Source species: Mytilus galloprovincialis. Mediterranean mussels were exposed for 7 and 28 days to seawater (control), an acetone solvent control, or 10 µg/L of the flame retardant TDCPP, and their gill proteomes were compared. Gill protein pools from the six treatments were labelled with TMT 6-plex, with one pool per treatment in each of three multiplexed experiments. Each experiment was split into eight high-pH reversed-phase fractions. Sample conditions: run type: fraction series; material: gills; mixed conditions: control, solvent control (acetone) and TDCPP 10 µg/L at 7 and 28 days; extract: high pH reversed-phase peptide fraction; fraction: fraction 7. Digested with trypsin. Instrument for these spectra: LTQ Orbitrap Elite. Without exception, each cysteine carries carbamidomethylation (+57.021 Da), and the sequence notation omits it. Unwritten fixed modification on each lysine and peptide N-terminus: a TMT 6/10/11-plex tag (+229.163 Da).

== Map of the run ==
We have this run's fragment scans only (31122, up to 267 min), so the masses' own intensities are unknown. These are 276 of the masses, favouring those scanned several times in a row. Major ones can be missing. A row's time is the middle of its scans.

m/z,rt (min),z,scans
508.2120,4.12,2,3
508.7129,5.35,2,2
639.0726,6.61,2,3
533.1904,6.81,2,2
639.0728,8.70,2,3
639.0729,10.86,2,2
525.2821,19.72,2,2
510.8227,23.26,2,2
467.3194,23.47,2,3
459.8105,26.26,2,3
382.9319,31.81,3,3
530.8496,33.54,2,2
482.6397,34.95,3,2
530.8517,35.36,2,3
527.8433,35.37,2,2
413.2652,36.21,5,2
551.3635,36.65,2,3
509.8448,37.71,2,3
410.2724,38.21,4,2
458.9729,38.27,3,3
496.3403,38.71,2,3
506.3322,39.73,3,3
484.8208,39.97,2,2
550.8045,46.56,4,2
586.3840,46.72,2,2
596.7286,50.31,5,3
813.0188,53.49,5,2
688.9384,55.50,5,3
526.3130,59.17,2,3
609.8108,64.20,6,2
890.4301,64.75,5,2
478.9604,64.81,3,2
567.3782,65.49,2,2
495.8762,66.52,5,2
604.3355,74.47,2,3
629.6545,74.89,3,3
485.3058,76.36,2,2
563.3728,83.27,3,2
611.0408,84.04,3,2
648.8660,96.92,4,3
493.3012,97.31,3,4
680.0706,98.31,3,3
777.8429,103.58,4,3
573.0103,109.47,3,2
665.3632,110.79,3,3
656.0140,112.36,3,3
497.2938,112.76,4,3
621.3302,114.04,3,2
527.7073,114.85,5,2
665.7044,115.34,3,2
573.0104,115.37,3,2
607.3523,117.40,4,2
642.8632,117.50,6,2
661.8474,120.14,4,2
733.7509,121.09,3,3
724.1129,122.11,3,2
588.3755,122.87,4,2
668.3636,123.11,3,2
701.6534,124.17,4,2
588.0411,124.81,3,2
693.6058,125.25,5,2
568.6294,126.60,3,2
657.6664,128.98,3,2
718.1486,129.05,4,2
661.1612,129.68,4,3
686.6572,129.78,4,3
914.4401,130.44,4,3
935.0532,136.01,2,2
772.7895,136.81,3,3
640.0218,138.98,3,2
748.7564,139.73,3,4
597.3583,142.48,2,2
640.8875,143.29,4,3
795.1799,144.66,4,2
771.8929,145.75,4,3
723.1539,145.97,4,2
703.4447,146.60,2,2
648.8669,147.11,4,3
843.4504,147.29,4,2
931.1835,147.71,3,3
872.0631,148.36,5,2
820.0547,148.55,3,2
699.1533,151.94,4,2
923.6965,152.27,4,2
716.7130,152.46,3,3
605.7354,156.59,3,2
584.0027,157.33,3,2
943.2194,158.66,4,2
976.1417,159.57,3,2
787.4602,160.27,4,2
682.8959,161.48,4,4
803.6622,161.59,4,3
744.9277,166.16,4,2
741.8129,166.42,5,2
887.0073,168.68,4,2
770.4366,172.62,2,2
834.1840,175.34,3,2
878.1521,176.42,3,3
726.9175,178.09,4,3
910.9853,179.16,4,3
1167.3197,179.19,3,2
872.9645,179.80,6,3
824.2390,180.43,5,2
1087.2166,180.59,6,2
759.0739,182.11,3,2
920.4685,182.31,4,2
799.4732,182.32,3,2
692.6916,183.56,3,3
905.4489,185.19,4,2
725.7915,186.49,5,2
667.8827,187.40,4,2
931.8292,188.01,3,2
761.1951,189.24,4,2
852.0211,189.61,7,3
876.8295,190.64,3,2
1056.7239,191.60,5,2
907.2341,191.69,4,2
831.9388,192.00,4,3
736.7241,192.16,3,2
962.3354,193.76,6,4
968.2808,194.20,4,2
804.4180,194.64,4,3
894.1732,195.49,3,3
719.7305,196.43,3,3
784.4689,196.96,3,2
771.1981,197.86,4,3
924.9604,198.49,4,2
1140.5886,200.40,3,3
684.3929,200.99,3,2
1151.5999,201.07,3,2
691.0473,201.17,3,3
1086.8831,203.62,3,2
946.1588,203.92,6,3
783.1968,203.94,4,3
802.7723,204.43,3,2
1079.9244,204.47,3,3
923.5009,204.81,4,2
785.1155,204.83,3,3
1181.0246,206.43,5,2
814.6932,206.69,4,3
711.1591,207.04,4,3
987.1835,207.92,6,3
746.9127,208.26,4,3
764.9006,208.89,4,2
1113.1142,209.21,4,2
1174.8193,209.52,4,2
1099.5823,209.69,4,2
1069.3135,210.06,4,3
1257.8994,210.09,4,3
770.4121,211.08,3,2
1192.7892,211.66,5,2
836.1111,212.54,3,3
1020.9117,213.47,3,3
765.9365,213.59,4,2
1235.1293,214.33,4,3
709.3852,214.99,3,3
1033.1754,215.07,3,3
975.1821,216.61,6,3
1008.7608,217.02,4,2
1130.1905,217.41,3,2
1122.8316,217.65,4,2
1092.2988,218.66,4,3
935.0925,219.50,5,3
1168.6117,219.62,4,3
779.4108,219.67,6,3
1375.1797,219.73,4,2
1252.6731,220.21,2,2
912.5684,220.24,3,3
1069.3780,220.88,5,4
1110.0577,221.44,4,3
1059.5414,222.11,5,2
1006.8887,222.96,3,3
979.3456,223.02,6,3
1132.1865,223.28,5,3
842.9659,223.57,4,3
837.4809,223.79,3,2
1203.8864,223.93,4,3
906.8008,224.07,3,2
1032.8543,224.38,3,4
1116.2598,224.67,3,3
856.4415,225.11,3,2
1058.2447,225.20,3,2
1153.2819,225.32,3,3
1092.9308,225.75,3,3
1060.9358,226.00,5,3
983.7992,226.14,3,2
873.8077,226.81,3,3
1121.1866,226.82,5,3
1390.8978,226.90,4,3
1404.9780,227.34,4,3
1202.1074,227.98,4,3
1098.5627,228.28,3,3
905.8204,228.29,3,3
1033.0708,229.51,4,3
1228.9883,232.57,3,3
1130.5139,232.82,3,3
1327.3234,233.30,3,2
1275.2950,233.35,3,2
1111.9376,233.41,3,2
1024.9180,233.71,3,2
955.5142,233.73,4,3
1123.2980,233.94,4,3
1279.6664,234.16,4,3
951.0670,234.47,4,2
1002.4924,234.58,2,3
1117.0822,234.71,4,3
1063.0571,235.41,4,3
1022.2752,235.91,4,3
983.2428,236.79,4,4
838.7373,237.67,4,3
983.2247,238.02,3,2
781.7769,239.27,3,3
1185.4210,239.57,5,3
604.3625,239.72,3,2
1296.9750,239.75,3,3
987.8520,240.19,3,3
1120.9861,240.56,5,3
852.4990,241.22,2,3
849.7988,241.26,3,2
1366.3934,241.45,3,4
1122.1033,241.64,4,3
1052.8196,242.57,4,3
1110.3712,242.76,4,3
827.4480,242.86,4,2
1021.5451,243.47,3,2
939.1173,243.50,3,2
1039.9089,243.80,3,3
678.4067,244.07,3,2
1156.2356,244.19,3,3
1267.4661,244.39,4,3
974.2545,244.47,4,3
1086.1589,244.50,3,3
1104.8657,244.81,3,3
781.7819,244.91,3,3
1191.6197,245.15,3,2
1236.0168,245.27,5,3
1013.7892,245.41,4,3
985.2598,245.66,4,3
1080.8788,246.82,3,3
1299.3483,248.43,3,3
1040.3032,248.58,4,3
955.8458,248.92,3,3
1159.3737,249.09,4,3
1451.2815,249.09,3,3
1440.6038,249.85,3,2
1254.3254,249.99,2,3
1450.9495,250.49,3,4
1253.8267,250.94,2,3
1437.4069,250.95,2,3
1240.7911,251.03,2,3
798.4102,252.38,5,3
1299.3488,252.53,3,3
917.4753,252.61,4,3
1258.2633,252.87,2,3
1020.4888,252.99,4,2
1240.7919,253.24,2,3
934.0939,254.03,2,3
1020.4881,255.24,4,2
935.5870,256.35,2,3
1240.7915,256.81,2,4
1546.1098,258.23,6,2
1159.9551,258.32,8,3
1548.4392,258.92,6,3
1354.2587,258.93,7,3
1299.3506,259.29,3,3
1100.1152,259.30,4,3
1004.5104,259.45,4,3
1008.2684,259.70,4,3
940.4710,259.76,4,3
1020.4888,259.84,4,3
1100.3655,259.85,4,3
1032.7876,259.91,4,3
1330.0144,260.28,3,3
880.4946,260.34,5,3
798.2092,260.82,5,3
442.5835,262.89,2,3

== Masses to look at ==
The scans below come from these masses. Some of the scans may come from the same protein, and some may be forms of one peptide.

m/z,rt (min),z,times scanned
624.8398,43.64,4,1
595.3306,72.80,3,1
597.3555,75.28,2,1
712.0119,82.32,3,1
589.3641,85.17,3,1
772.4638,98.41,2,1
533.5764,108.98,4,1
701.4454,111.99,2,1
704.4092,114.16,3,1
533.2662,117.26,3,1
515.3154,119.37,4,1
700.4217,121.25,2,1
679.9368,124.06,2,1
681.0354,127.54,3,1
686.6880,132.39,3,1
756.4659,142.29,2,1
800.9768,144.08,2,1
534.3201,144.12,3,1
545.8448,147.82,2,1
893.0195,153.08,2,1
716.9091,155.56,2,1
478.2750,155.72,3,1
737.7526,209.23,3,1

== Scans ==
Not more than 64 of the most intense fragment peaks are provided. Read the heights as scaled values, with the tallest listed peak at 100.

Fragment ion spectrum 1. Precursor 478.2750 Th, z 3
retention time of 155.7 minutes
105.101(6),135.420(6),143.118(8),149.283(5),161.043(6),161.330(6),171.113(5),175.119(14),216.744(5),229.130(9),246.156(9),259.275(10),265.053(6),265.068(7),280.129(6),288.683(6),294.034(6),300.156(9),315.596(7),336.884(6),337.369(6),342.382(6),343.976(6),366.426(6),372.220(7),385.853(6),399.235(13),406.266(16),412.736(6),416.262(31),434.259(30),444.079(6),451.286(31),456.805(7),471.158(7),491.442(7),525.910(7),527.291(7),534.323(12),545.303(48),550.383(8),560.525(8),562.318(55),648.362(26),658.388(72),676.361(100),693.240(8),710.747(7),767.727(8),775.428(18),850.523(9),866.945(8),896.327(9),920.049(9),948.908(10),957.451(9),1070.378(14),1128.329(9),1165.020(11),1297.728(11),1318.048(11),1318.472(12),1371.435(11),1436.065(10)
Identified fragments:
internal GL-CO	143.118
internal GL	171.113
y1	175.119
y2-NH3	229.130
y2	246.156
internal LEG	300.156
y4-NH3	399.235
a2	406.266
y4	416.262
b2	434.259
y5-H2O	527.291
a3	534.323
y5	545.303
b3	562.318
a4	648.362
y6	658.388
b4	676.361
b5	775.428
Call: GFQNVLEGLAR (confidence 99%)

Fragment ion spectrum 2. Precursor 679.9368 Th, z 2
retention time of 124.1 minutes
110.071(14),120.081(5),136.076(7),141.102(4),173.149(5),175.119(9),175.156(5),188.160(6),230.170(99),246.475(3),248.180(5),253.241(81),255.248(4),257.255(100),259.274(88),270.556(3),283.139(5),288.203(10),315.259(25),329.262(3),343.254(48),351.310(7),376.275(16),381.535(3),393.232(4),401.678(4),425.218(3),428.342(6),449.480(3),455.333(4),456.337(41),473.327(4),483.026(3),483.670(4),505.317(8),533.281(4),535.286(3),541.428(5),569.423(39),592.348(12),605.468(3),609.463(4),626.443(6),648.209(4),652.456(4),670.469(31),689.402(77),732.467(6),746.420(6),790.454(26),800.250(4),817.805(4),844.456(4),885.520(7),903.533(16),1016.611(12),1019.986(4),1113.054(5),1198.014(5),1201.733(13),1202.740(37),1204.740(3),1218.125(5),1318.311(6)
Identified fragments:
whole tag	230.170
a1	315.259
b1	343.254
y1	376.275
a2	428.342
b2	456.337
y2	505.317
a3	541.428
b3	569.423
y3	592.348
b4-H2O	652.456
b4	670.469
y4	689.402
y5	790.454
y6-H2O	885.520
y6	903.533
y7	1016.611
Call: LLLTPSEK (confidence 99%)

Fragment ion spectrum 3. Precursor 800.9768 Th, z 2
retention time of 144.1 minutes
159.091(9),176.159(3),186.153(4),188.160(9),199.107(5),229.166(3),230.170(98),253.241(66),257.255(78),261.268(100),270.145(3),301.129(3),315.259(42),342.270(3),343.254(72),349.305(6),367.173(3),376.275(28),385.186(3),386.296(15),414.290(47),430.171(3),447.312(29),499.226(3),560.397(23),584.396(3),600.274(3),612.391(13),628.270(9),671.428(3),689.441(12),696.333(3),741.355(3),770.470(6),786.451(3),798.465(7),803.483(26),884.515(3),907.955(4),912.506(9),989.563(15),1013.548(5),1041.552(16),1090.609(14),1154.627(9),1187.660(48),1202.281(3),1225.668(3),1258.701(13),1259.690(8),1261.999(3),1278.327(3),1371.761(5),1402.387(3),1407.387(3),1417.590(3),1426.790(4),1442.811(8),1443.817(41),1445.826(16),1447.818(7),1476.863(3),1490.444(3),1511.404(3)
Identified fragments:
W immonium	159.091
internal PT	199.107
whole tag	230.170
internal APT	270.145
internal WN	301.129
a1	315.259
b1	343.254
internal PTW-H2O	367.173
y1	376.275
internal PTW	385.186
a2	386.296
b2	414.290
internal WNE	430.171
y2	447.312
internal PTWN	499.226
y3	560.397
a4	584.396
b4	612.391
internal PTWNE	628.270
y4-H2O	671.428
y4	689.441
internal PTWNEL	741.355
a5	770.470
y5-NH3	786.451
b5	798.465
y5	803.483
a6	884.515
b6	912.506
y6	989.563
b7	1041.552
y7	1090.609
b8	1154.627
y8	1187.660
b9	1225.668
y9	1258.701
Call: LAPTWNELAK (confidence 99%)

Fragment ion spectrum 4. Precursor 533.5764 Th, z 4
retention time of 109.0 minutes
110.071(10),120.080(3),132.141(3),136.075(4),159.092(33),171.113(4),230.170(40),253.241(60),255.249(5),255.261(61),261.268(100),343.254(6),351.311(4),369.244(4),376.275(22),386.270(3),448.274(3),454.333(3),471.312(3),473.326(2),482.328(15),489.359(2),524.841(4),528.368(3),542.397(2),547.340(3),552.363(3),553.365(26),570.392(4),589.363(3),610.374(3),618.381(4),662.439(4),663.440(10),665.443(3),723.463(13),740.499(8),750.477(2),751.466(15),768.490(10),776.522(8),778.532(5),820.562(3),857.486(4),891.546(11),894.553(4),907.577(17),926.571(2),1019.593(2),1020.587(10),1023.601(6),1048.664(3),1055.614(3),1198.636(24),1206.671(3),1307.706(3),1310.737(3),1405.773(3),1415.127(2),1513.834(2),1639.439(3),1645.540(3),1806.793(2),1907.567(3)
Identified fragments:
W immonium	159.092
whole tag	230.170
y1	376.275
b1	386.270
b2-NH3	482.328
y5(2+)	524.841
a3	542.397
b3-NH3	553.365
b3	570.392
y6(2+)	589.363
a5	740.499
b5-H2O	750.477
b5-NH3	751.466
b5	768.490
y3	820.562
y5	1048.664
b8	1198.636
Call: RLAPTWEDLSKK (confidence 99%)

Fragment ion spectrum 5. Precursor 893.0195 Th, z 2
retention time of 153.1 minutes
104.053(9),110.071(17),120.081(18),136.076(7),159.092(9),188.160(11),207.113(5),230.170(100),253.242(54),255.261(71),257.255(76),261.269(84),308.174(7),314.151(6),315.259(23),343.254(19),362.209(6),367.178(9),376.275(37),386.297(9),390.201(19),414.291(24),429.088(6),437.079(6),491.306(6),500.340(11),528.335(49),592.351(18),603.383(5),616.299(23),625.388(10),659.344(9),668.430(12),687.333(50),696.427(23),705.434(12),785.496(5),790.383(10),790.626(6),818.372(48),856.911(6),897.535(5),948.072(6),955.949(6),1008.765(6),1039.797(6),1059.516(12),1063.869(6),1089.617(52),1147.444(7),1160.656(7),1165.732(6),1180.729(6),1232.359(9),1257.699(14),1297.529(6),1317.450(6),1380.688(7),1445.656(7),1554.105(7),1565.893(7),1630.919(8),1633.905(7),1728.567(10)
Identified fragments:
W immonium	159.092
whole tag	230.170
a1	315.259
b1	343.254
y1	376.275
a2	386.297
b2	414.291
y2	491.306
a3	500.340
b3	528.335
y3	592.351
b4	625.388
a5	668.430
b5	696.427
y4	705.434
y7	1089.617
y8	1160.656
y9	1257.699
Call: LANPAPTWLTDK (confidence 99%)

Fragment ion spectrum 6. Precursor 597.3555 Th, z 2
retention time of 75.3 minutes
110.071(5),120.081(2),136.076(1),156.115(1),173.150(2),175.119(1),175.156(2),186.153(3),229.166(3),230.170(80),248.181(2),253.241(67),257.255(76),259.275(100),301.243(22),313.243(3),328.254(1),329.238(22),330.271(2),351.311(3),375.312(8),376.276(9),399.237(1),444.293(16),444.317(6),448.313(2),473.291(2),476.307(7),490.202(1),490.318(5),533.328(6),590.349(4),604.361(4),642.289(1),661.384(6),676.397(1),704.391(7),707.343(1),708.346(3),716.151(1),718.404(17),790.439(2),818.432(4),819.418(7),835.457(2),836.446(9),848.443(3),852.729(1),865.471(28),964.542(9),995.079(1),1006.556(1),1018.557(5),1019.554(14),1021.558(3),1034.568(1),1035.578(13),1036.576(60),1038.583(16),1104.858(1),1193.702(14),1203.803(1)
Identified fragments:
F immonium	120.081
whole tag	230.170
a1	301.243
b1	329.238
y1	376.276
a2	448.313
y2-NH3	473.291
b2	476.307
y2	490.318
b3	533.328
b4	590.349
y3	604.361
y4	661.384
a5	676.397
b5	704.391
y5	718.404
a6	790.439
b6	818.432
y6-NH3	848.443
y6	865.471
precursor	1193.702
Call: VFGGNNK (confidence 99%)

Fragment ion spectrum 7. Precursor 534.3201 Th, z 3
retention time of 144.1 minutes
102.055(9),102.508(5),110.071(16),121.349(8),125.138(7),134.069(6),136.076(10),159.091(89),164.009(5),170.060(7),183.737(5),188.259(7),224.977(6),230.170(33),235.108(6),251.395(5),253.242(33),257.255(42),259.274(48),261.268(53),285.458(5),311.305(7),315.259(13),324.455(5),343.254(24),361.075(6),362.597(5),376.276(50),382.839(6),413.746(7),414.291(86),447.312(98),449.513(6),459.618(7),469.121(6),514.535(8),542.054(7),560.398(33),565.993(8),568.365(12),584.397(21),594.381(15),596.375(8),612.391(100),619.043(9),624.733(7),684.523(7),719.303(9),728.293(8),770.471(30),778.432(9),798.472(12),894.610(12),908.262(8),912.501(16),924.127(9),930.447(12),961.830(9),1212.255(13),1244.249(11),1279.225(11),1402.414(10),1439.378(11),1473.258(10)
Same neutral mass as scan 3, in a different charge state and at about the same time. Recurring here: that scan's b1, b2, b4, b5, y1, y2 and y3.
Identified fragments:
E immonium	102.055
W immonium	159.091
whole tag	230.170
a1	315.259
b1	343.254
y1	376.276
b2	414.291
y2	447.312
y3	560.398
a4	584.397
b4-H2O	594.381
b4	612.391
a5	770.471
b5	798.472
Call: LAPTWNELAK (confidence 99%)

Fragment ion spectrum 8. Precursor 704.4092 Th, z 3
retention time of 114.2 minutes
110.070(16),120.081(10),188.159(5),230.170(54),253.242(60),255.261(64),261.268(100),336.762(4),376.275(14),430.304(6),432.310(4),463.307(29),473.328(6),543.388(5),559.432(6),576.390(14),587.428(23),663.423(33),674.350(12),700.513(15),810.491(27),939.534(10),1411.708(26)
Identified fragments:
F immonium	120.081
whole tag	230.170
y1	376.275
y2	463.307
a1	559.432
y3	576.390
b1	587.428
y4	663.423
b2	700.513
y5	810.491
y6	939.534
y10	1411.708
Call: KIPCSQEFSLSK (confidence 99%)

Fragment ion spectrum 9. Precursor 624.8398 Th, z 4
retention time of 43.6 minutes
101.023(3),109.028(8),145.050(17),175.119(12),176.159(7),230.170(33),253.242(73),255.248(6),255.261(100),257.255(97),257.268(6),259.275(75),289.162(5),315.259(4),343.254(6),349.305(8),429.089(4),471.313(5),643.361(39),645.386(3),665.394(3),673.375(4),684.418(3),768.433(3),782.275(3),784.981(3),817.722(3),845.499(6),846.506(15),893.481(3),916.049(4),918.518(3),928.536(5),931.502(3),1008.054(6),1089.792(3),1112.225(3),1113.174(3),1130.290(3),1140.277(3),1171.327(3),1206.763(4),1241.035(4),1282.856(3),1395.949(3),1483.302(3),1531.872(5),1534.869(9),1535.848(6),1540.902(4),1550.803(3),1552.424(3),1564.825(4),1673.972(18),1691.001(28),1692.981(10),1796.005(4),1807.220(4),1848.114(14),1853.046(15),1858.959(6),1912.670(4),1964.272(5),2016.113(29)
Identified fragments: nothing assigned
Call: unassigned

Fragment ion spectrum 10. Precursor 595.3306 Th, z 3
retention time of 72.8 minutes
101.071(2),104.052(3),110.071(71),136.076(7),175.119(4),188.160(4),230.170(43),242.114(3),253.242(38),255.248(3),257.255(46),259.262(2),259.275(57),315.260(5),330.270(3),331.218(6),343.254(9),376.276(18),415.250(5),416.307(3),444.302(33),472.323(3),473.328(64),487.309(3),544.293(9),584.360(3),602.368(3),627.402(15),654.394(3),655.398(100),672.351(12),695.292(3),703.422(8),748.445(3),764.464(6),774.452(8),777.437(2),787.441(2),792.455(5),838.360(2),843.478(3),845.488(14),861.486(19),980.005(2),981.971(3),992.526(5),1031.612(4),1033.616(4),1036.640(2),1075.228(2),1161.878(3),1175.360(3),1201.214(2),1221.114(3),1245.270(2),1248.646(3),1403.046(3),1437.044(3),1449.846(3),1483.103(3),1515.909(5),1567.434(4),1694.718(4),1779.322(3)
Identified fragments:
M immonium	104.052
H immonium	110.071
whole tag	230.170
b1	331.218
y1	376.276
a2	416.307
b2	444.302
y2	473.328
y3-H2O	584.360
y3	602.368
a4	627.402
b4	655.398
y4	703.422
a5	764.464
y5	774.452
b5	792.455
y6-H2O	843.478
y6	861.486
y7	992.526
Call: TLPNHMSATEPK (confidence 99%)

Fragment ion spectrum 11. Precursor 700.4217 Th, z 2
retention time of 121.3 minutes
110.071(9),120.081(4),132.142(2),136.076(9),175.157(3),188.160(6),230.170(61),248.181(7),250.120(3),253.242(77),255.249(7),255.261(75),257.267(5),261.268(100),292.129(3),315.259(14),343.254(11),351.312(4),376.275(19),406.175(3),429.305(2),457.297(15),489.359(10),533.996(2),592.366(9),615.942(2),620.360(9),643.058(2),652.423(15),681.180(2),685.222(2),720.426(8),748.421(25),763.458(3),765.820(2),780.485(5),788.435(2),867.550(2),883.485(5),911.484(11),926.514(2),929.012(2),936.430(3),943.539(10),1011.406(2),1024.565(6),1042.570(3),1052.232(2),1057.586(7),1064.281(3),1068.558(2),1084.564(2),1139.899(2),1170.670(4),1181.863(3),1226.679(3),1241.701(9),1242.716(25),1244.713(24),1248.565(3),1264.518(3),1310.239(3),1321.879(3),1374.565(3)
Identified fragments:
Y immonium	136.076
whole tag	230.170
a1	315.259
b1	343.254
y1	376.275
internal NYQ	406.175
a2	429.305
b2	457.297
y2	489.359
a3	592.366
b3	620.360
y3	652.423
a4	720.426
b4	748.421
y4-NH3	763.458
y4	780.485
a5	883.485
b5	911.484
y5-NH3	926.514
y5	943.539
b6	1024.565
y6	1057.586
Call: LNYQYLK (confidence 99%)

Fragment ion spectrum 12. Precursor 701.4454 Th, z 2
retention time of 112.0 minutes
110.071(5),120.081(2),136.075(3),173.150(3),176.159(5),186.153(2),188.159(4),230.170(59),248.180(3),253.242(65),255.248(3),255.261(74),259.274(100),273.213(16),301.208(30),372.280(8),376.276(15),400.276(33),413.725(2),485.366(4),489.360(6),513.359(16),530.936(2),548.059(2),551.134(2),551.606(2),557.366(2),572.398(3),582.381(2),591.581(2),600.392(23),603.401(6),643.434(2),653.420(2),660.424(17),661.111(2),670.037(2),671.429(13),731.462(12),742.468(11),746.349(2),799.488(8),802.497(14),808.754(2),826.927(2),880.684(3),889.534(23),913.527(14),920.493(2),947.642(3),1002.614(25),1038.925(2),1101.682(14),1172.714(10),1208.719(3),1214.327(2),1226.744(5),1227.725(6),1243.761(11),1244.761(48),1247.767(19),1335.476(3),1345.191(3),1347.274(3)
Identified fragments:
whole tag	230.170
a1	273.213
b1	301.208
a2	372.280
y1	376.276
b2	400.276
a3	485.366
y2	489.360
b3	513.359
a4	572.398
b4-H2O	582.381
b4	600.392
y3	603.401
a5	643.434
b5-H2O	653.420
y4	660.424
b5	671.429
y5	731.462
b6	742.468
b7	799.488
y6	802.497
y7	889.534
b8	913.527
y8	1002.614
y9	1101.682
Call: AVLSAAGNLK (confidence 99%)

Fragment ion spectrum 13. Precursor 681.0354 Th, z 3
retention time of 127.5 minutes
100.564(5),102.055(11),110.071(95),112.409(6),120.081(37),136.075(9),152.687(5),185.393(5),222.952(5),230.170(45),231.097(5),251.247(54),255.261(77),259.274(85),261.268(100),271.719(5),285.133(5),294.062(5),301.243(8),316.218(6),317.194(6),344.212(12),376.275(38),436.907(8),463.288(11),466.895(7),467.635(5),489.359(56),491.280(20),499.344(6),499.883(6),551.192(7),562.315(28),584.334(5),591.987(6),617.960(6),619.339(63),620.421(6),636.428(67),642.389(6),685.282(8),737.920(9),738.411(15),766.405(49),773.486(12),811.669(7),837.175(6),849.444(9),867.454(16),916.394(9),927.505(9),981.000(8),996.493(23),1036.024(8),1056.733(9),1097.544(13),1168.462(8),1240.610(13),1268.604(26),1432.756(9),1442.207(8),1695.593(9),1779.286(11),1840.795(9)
Identified fragments:
E immonium	102.055
H immonium	110.071
F immonium	120.081
whole tag	230.170
internal TE	231.097
internal HF	285.133
a1	316.218
b1	344.212
y1	376.275
a2	463.288
y2	489.359
b2	491.280
b3	562.315
b4	619.339
y3	636.428
a5	738.411
b5	766.405
y4	773.486
y13(2+)	849.444
b6	867.454
b7	996.493
b8	1097.544
a10	1240.610
b10	1268.604
Call: NFAGFTETGNHFIK (confidence 99%)

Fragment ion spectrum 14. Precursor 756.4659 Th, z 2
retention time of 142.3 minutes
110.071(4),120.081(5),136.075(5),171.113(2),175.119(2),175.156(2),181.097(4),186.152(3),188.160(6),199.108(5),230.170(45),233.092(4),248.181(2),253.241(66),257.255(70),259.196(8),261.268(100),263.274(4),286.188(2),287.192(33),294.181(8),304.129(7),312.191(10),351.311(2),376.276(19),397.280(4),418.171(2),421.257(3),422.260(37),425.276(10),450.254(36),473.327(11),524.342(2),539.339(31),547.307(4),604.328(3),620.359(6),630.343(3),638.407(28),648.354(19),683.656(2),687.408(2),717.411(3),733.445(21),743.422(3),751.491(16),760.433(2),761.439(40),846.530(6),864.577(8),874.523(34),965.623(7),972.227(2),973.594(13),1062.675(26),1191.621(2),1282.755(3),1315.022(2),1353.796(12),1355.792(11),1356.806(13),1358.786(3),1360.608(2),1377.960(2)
Identified fragments:
Y immonium	136.075
internal PT-CO	171.113
internal PT-H2O	181.097
internal PT	199.108
whole tag	230.170
a1	259.196
b1	287.192
internal PTL-H2O	294.181
internal PTL	312.191
y1	376.276
a2	422.260
internal PTLI	425.276
b2	450.254
internal PTLIV	524.342
y2	539.339
b3	547.307
a4	620.359
b4-H2O	630.343
y3	638.407
b4	648.354
internal PTLIVY	687.408
a5	733.445
b5-H2O	743.422
y4	751.491
b5	761.439
a6	846.530
y5	864.577
b6	874.523
y6	965.623
b7	973.594
y7	1062.675
Call: GYPTLIVYK (confidence 99%)

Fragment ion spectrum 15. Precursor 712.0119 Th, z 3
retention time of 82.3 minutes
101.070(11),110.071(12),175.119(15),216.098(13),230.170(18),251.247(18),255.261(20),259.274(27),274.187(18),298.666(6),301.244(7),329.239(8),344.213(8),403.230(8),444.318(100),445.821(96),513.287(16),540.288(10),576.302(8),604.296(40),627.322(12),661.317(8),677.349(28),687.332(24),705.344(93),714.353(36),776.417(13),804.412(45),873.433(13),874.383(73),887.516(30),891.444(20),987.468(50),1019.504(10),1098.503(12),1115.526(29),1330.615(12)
Identified fragments:
Q immonium	101.070
H immonium	110.071
y1	175.119
internal SQ	216.098
whole tag	230.170
y2	274.187
a1	301.244
b1	329.239
y3	403.230
y4	540.288
a3	576.302
b3	604.296
y5	627.322
a4	677.349
b4-H2O	687.332
b4	705.344
y6	714.353
a5	776.417
b5	804.412
b6-H2O	873.433
y7	874.383
b6	891.444
y8	987.468
b7	1019.504
y9-NH3	1098.503
y9	1115.526
y11	1330.615
Call: VDCTVSQQLCSSHEVR (confidence 99%)

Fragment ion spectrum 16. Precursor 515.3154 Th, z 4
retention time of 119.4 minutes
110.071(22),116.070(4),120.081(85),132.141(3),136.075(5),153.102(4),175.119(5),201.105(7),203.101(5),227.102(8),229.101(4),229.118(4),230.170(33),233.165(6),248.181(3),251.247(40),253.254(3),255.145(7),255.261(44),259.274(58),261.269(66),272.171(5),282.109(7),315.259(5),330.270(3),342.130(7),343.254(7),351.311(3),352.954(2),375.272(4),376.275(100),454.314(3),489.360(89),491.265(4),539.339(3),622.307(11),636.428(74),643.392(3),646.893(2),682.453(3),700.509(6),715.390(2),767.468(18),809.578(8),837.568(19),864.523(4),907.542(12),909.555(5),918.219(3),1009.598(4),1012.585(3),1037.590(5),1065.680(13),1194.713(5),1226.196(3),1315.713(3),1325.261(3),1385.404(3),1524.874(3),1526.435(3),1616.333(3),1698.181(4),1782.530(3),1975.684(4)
Identified fragments:
H immonium	110.071
F immonium	120.081
internal PM-CO	201.105
internal EP	227.102
internal PM	229.101
internal ID	229.118
whole tag	230.170
a1	315.259
internal DEP	342.130
b1	343.254
y1	376.275
y2	489.360
y3	636.428
b2	700.509
y4	767.468
a3	809.578
b3	837.568
y5	864.523
b5	1065.680
b6	1194.713
Call: IKHIDEPMFLK (confidence 99%)

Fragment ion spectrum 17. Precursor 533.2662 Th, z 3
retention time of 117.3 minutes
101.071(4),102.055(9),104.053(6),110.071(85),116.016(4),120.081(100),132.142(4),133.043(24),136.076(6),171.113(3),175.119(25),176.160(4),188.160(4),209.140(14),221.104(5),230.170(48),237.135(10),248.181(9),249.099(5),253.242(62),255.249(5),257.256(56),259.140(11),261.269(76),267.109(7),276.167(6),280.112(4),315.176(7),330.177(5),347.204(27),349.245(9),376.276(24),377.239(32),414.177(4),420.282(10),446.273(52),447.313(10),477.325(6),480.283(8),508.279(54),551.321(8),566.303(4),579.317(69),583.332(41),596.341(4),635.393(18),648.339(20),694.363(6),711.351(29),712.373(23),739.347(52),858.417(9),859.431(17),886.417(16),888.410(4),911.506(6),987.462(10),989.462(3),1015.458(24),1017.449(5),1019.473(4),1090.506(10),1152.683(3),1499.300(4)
Identified fragments:
E immonium	102.055
M immonium	104.053
H immonium	110.071
F immonium	120.081
C(cam) immonium	133.043
internal VA	171.113
y1	175.119
internal HV-CO	209.140
whole tag	230.170
internal HV	237.135
internal EH-H2O	249.099
y2-NH3	259.140
internal EH	267.109
y2	276.167
y3-NH3	330.177
y3	347.204
a1	349.245
b1	377.239
internal FEH	414.177
y4	446.273
a2	480.283
b2	508.279
a3	551.321
y5-NH3	566.303
b3	579.317
y5	583.332
y6-H2O	694.363
a4	711.351
y6	712.373
b4	739.347
a5	858.417
b5	886.417
a6	987.462
b6	1015.458
y8	1019.473
y9	1090.506
Call: FMACFEHVATR (confidence 99%)

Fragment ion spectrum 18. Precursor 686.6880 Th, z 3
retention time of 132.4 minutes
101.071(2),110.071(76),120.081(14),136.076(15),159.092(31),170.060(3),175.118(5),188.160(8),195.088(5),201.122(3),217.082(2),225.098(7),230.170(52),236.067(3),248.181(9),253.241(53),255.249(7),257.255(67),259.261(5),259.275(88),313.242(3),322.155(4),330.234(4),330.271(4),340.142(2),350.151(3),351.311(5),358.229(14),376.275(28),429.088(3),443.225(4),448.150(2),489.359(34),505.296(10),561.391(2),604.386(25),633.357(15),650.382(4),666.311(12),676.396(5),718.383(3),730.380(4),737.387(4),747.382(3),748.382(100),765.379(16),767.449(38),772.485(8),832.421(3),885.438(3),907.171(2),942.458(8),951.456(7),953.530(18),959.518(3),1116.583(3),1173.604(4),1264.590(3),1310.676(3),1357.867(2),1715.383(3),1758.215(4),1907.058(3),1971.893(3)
Identified fragments:
Q immonium	101.071
H immonium	110.071
F immonium	120.081
Y immonium	136.076
W immonium	159.092
internal HG	195.088
whole tag	230.170
internal YW-CO	322.155
a1	330.234
internal YW	350.151
b1	358.229
y1	376.275
b5(2+)	443.225
y2	489.359
b2	505.296
y3	604.386
b3	633.357
b4	748.382
y4	767.449
b5	885.438
b6	942.458
y5	953.530
y6	1116.583
y7	1173.604
y8	1310.676
Call: QFQDHGYWYDLK (confidence 99%)

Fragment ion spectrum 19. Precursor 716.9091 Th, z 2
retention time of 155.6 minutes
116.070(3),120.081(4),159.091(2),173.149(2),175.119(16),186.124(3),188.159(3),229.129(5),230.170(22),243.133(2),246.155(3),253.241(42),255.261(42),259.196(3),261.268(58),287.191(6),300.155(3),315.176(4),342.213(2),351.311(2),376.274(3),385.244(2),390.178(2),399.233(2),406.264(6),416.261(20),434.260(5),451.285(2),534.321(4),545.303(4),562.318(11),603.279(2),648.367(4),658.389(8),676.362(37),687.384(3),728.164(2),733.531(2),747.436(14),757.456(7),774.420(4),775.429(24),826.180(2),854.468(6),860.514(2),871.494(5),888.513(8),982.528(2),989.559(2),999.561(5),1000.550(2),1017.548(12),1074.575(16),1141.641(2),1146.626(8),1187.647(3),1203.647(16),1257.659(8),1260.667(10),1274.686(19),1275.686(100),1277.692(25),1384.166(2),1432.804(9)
Same neutral mass as scan 1, in a different charge state and at about the same time. The peaks in common include scan 1's b3, b4, b5, y1, y2, y4, y5 and y6.
Identified fragments:
F immonium	120.081
y1	175.119
y2-NH3	229.129
whole tag	230.170
y2	246.155
a1	259.196
b1	287.191
internal LEG	300.155
y3-NH3	342.213
internal FQN	390.178
y4-NH3	399.233
a2	406.264
y4	416.261
b2	434.260
a3	534.321
y5	545.303
b3	562.318
a4	648.367
y6	658.389
b4	676.362
a5	747.436
y7	757.456
b5	775.429
y8-NH3	854.468
a6	860.514
y8	871.494
b6	888.513
y9-NH3	982.528
a7	989.559
y9	999.561
b7	1017.548
b8	1074.575
y10	1146.626
precursor	1432.804
Call: GFQNVLEGLAR (confidence 99%)

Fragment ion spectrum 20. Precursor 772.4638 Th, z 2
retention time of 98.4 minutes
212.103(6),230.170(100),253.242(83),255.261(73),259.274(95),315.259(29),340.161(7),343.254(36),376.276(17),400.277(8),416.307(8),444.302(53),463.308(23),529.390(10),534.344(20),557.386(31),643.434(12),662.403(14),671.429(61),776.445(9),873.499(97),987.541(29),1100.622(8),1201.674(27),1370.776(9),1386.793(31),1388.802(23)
Identified fragments:
internal NP	212.103
whole tag	230.170
a1	315.259
internal PNQ	340.161
b1	343.254
y1	376.276
a2	416.307
b2	444.302
y2	463.308
a3	529.390
y3	534.344
b3	557.386
a4	643.434
y4	662.403
b4	671.429
y5	776.445
y6	873.499
y7	987.541
y8	1100.622
y9	1201.674
Call: ITLNPNQASK (confidence 99%)

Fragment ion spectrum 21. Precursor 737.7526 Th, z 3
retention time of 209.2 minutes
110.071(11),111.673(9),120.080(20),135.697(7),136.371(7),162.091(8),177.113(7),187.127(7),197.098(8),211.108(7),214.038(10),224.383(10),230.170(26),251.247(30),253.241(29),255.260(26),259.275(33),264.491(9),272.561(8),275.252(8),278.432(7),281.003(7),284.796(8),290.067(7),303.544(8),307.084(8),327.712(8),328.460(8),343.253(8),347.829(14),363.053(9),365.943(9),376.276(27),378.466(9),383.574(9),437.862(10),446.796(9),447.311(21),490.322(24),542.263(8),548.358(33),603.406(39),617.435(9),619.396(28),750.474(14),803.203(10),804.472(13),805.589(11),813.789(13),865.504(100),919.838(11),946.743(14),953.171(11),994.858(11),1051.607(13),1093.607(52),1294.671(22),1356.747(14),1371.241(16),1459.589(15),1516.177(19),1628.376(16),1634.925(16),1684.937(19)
Identified fragments:
F immonium	120.080
whole tag	230.170
b1	343.253
y1	376.276
y2	447.311
b2	490.322
y3	548.358
b3	603.406
y4	619.396
b4	750.474
y6	804.472
b5	865.504
b7	1093.607
b9	1294.671
Call: IFIFDLDSNLGQATAK (confidence 99%)

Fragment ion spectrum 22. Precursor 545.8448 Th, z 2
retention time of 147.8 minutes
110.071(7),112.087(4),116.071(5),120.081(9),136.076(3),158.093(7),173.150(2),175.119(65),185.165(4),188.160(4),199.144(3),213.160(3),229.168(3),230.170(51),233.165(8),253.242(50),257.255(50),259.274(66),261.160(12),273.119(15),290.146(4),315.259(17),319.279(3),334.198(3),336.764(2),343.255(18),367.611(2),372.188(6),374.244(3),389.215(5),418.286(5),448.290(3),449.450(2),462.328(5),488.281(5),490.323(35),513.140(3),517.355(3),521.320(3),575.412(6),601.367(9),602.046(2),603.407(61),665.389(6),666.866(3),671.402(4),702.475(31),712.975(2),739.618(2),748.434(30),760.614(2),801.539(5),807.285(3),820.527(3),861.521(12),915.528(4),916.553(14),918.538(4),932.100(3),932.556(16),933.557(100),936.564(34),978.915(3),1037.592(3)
Identified fragments:
R-NH3 immonium	112.087
F immonium	120.081
y1-NH3	158.093
y1	175.119
internal LV-CO	185.165
internal VV	199.144
internal LV	213.160
whole tag	230.170
internal FL-CO	233.165
internal FL	261.160
y2-NH3	273.119
y2	290.146
a1	315.259
b1	343.255
y3-NH3	372.188
y3	389.215
a2	462.328
y4	488.281
b2	490.323
a3	575.412
y5	601.367
b3	603.407
b4	702.475
y6	748.434
b5	801.539
Call: LFLVVDR (confidence 99%)

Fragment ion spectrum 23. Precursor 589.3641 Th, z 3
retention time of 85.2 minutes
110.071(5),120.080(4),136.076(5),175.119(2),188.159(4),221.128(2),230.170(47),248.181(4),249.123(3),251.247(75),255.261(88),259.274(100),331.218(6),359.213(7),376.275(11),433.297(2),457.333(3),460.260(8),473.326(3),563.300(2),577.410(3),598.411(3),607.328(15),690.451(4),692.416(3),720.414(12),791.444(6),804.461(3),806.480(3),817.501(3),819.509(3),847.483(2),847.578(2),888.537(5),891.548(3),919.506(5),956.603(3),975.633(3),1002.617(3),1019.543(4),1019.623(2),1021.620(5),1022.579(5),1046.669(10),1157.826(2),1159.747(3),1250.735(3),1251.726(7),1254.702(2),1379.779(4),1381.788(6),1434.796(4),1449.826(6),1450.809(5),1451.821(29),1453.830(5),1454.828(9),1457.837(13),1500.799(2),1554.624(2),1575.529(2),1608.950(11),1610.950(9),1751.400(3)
Identified fragments:
F immonium	120.080
whole tag	230.170
a1	331.218
b1	359.213
y1	376.275
b2	460.260
b3	607.328
a4	692.416
b4	720.414
b5	791.444
y3	847.578
b6	919.506
y4	975.633
y5	1046.669
y6	1159.747
Call: ETFLAQNKK (confidence 99%)

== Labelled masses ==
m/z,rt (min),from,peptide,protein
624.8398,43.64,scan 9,no label,-
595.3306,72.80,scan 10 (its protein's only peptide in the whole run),TLPNHMSATEPK,VWFA domain-containing protein (A0A8B6E074) (rests on one peptide)
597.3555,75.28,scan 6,VFGGNNK,Signal transducer and activator of transcription 5B (A0A8B6EWX1)
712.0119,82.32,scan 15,VDCTVSQQLCSSHEVR,Thioredoxin domain-containing protein 5 (A0A8B6BT38)
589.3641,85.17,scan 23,ETFLAQNKK,Annexin (A0A8B6CGX2)
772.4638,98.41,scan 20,ITLNPNQASK,Peroxin-19 (A0A8B6H8H9)
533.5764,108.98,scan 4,RLAPTWEDLSKK,Thioredoxin domain-containing protein 5 (A0A8B6BT38)
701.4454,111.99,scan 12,AVLSAAGNLK,Dynein axonemal heavy chain 7 (A0A8B6FCI2)
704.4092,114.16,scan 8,KIPCSQEFSLSK,Dynein axonemal heavy chain 7 (A0A8B6FCI2)
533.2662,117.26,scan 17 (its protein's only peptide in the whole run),FMACFEHVATR,Structural maintenance of chromosomes protein (A0A8B6FDQ4) (rests on one peptide)
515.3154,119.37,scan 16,IKHIDEPMFLK,Malic enzyme (A0A8B6DP52)
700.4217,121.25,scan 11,LNYQYLK,Dynein axonemal heavy chain 7 (A0A8B6FCI2)
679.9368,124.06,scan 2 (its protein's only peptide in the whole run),LLLTPSEK,Sidoreflexin (A0A8B6FBT1) (rests on one peptide)
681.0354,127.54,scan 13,NFAGFTETGNHFIK,Thioredoxin domain-containing protein 5 (A0A8B6BT38)
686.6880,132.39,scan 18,QFQDHGYWYDLK,Dynein axonemal heavy chain 7 (A0A8B6FCI2)
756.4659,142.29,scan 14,GYPTLIVYK,Thioredoxin domain-containing protein 5 (A0A8B6BT38)
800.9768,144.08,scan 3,LAPTWNELAK,Thioredoxin domain-containing protein 5 (A0A8B6BT38)
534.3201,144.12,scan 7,LAPTWNELAK,Thioredoxin domain-containing protein 5 (A0A8B6BT38)
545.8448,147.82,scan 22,LFLVVDR,Dynein axonemal heavy chain 7 (A0A8B6FCI2)
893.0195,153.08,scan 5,LANPAPTWLTDK,Dynein axonemal heavy chain 7 (A0A8B6FCI2)
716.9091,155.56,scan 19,GFQNVLEGLAR,Peroxin-19 (A0A8B6H8H9)
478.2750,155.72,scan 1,GFQNVLEGLAR,Peroxin-19 (A0A8B6H8H9)
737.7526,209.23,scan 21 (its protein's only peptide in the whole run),IFIFDLDSNLGQATAK,15-hydroxyprostaglandin dehydrogenase [NAD(+)] (A0A8B6H3X7) (rests on one peptide)

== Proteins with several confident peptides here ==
- Scans 1, 19 and 20: 2 peptides of Peroxin-19 (MGAL_10B046529, A0A8B6H8H9). These scans cover residues 15-25 and 488-497 of its 797 residues.
- Scans 3, 4, 7, 13, 14 and 15: 5 peptides of Thioredoxin domain-containing protein 5 (MGAL_10B041593, A0A8B6BT38). These scans cover residues 59-68, 157-170, 205-220, 312-323 and 351-359 of its 517 residues.
- Scans 5, 8, 11, 12, 18 and 22: 6 peptides of Dynein axonemal heavy chain 7 (MGAL_10B016039, A0A8B6FCI2). These scans cover residues 120-126, 996-1002, 1494-1503, 2039-2050, 2921-2932 and 3296-3307 of its 4006 residues.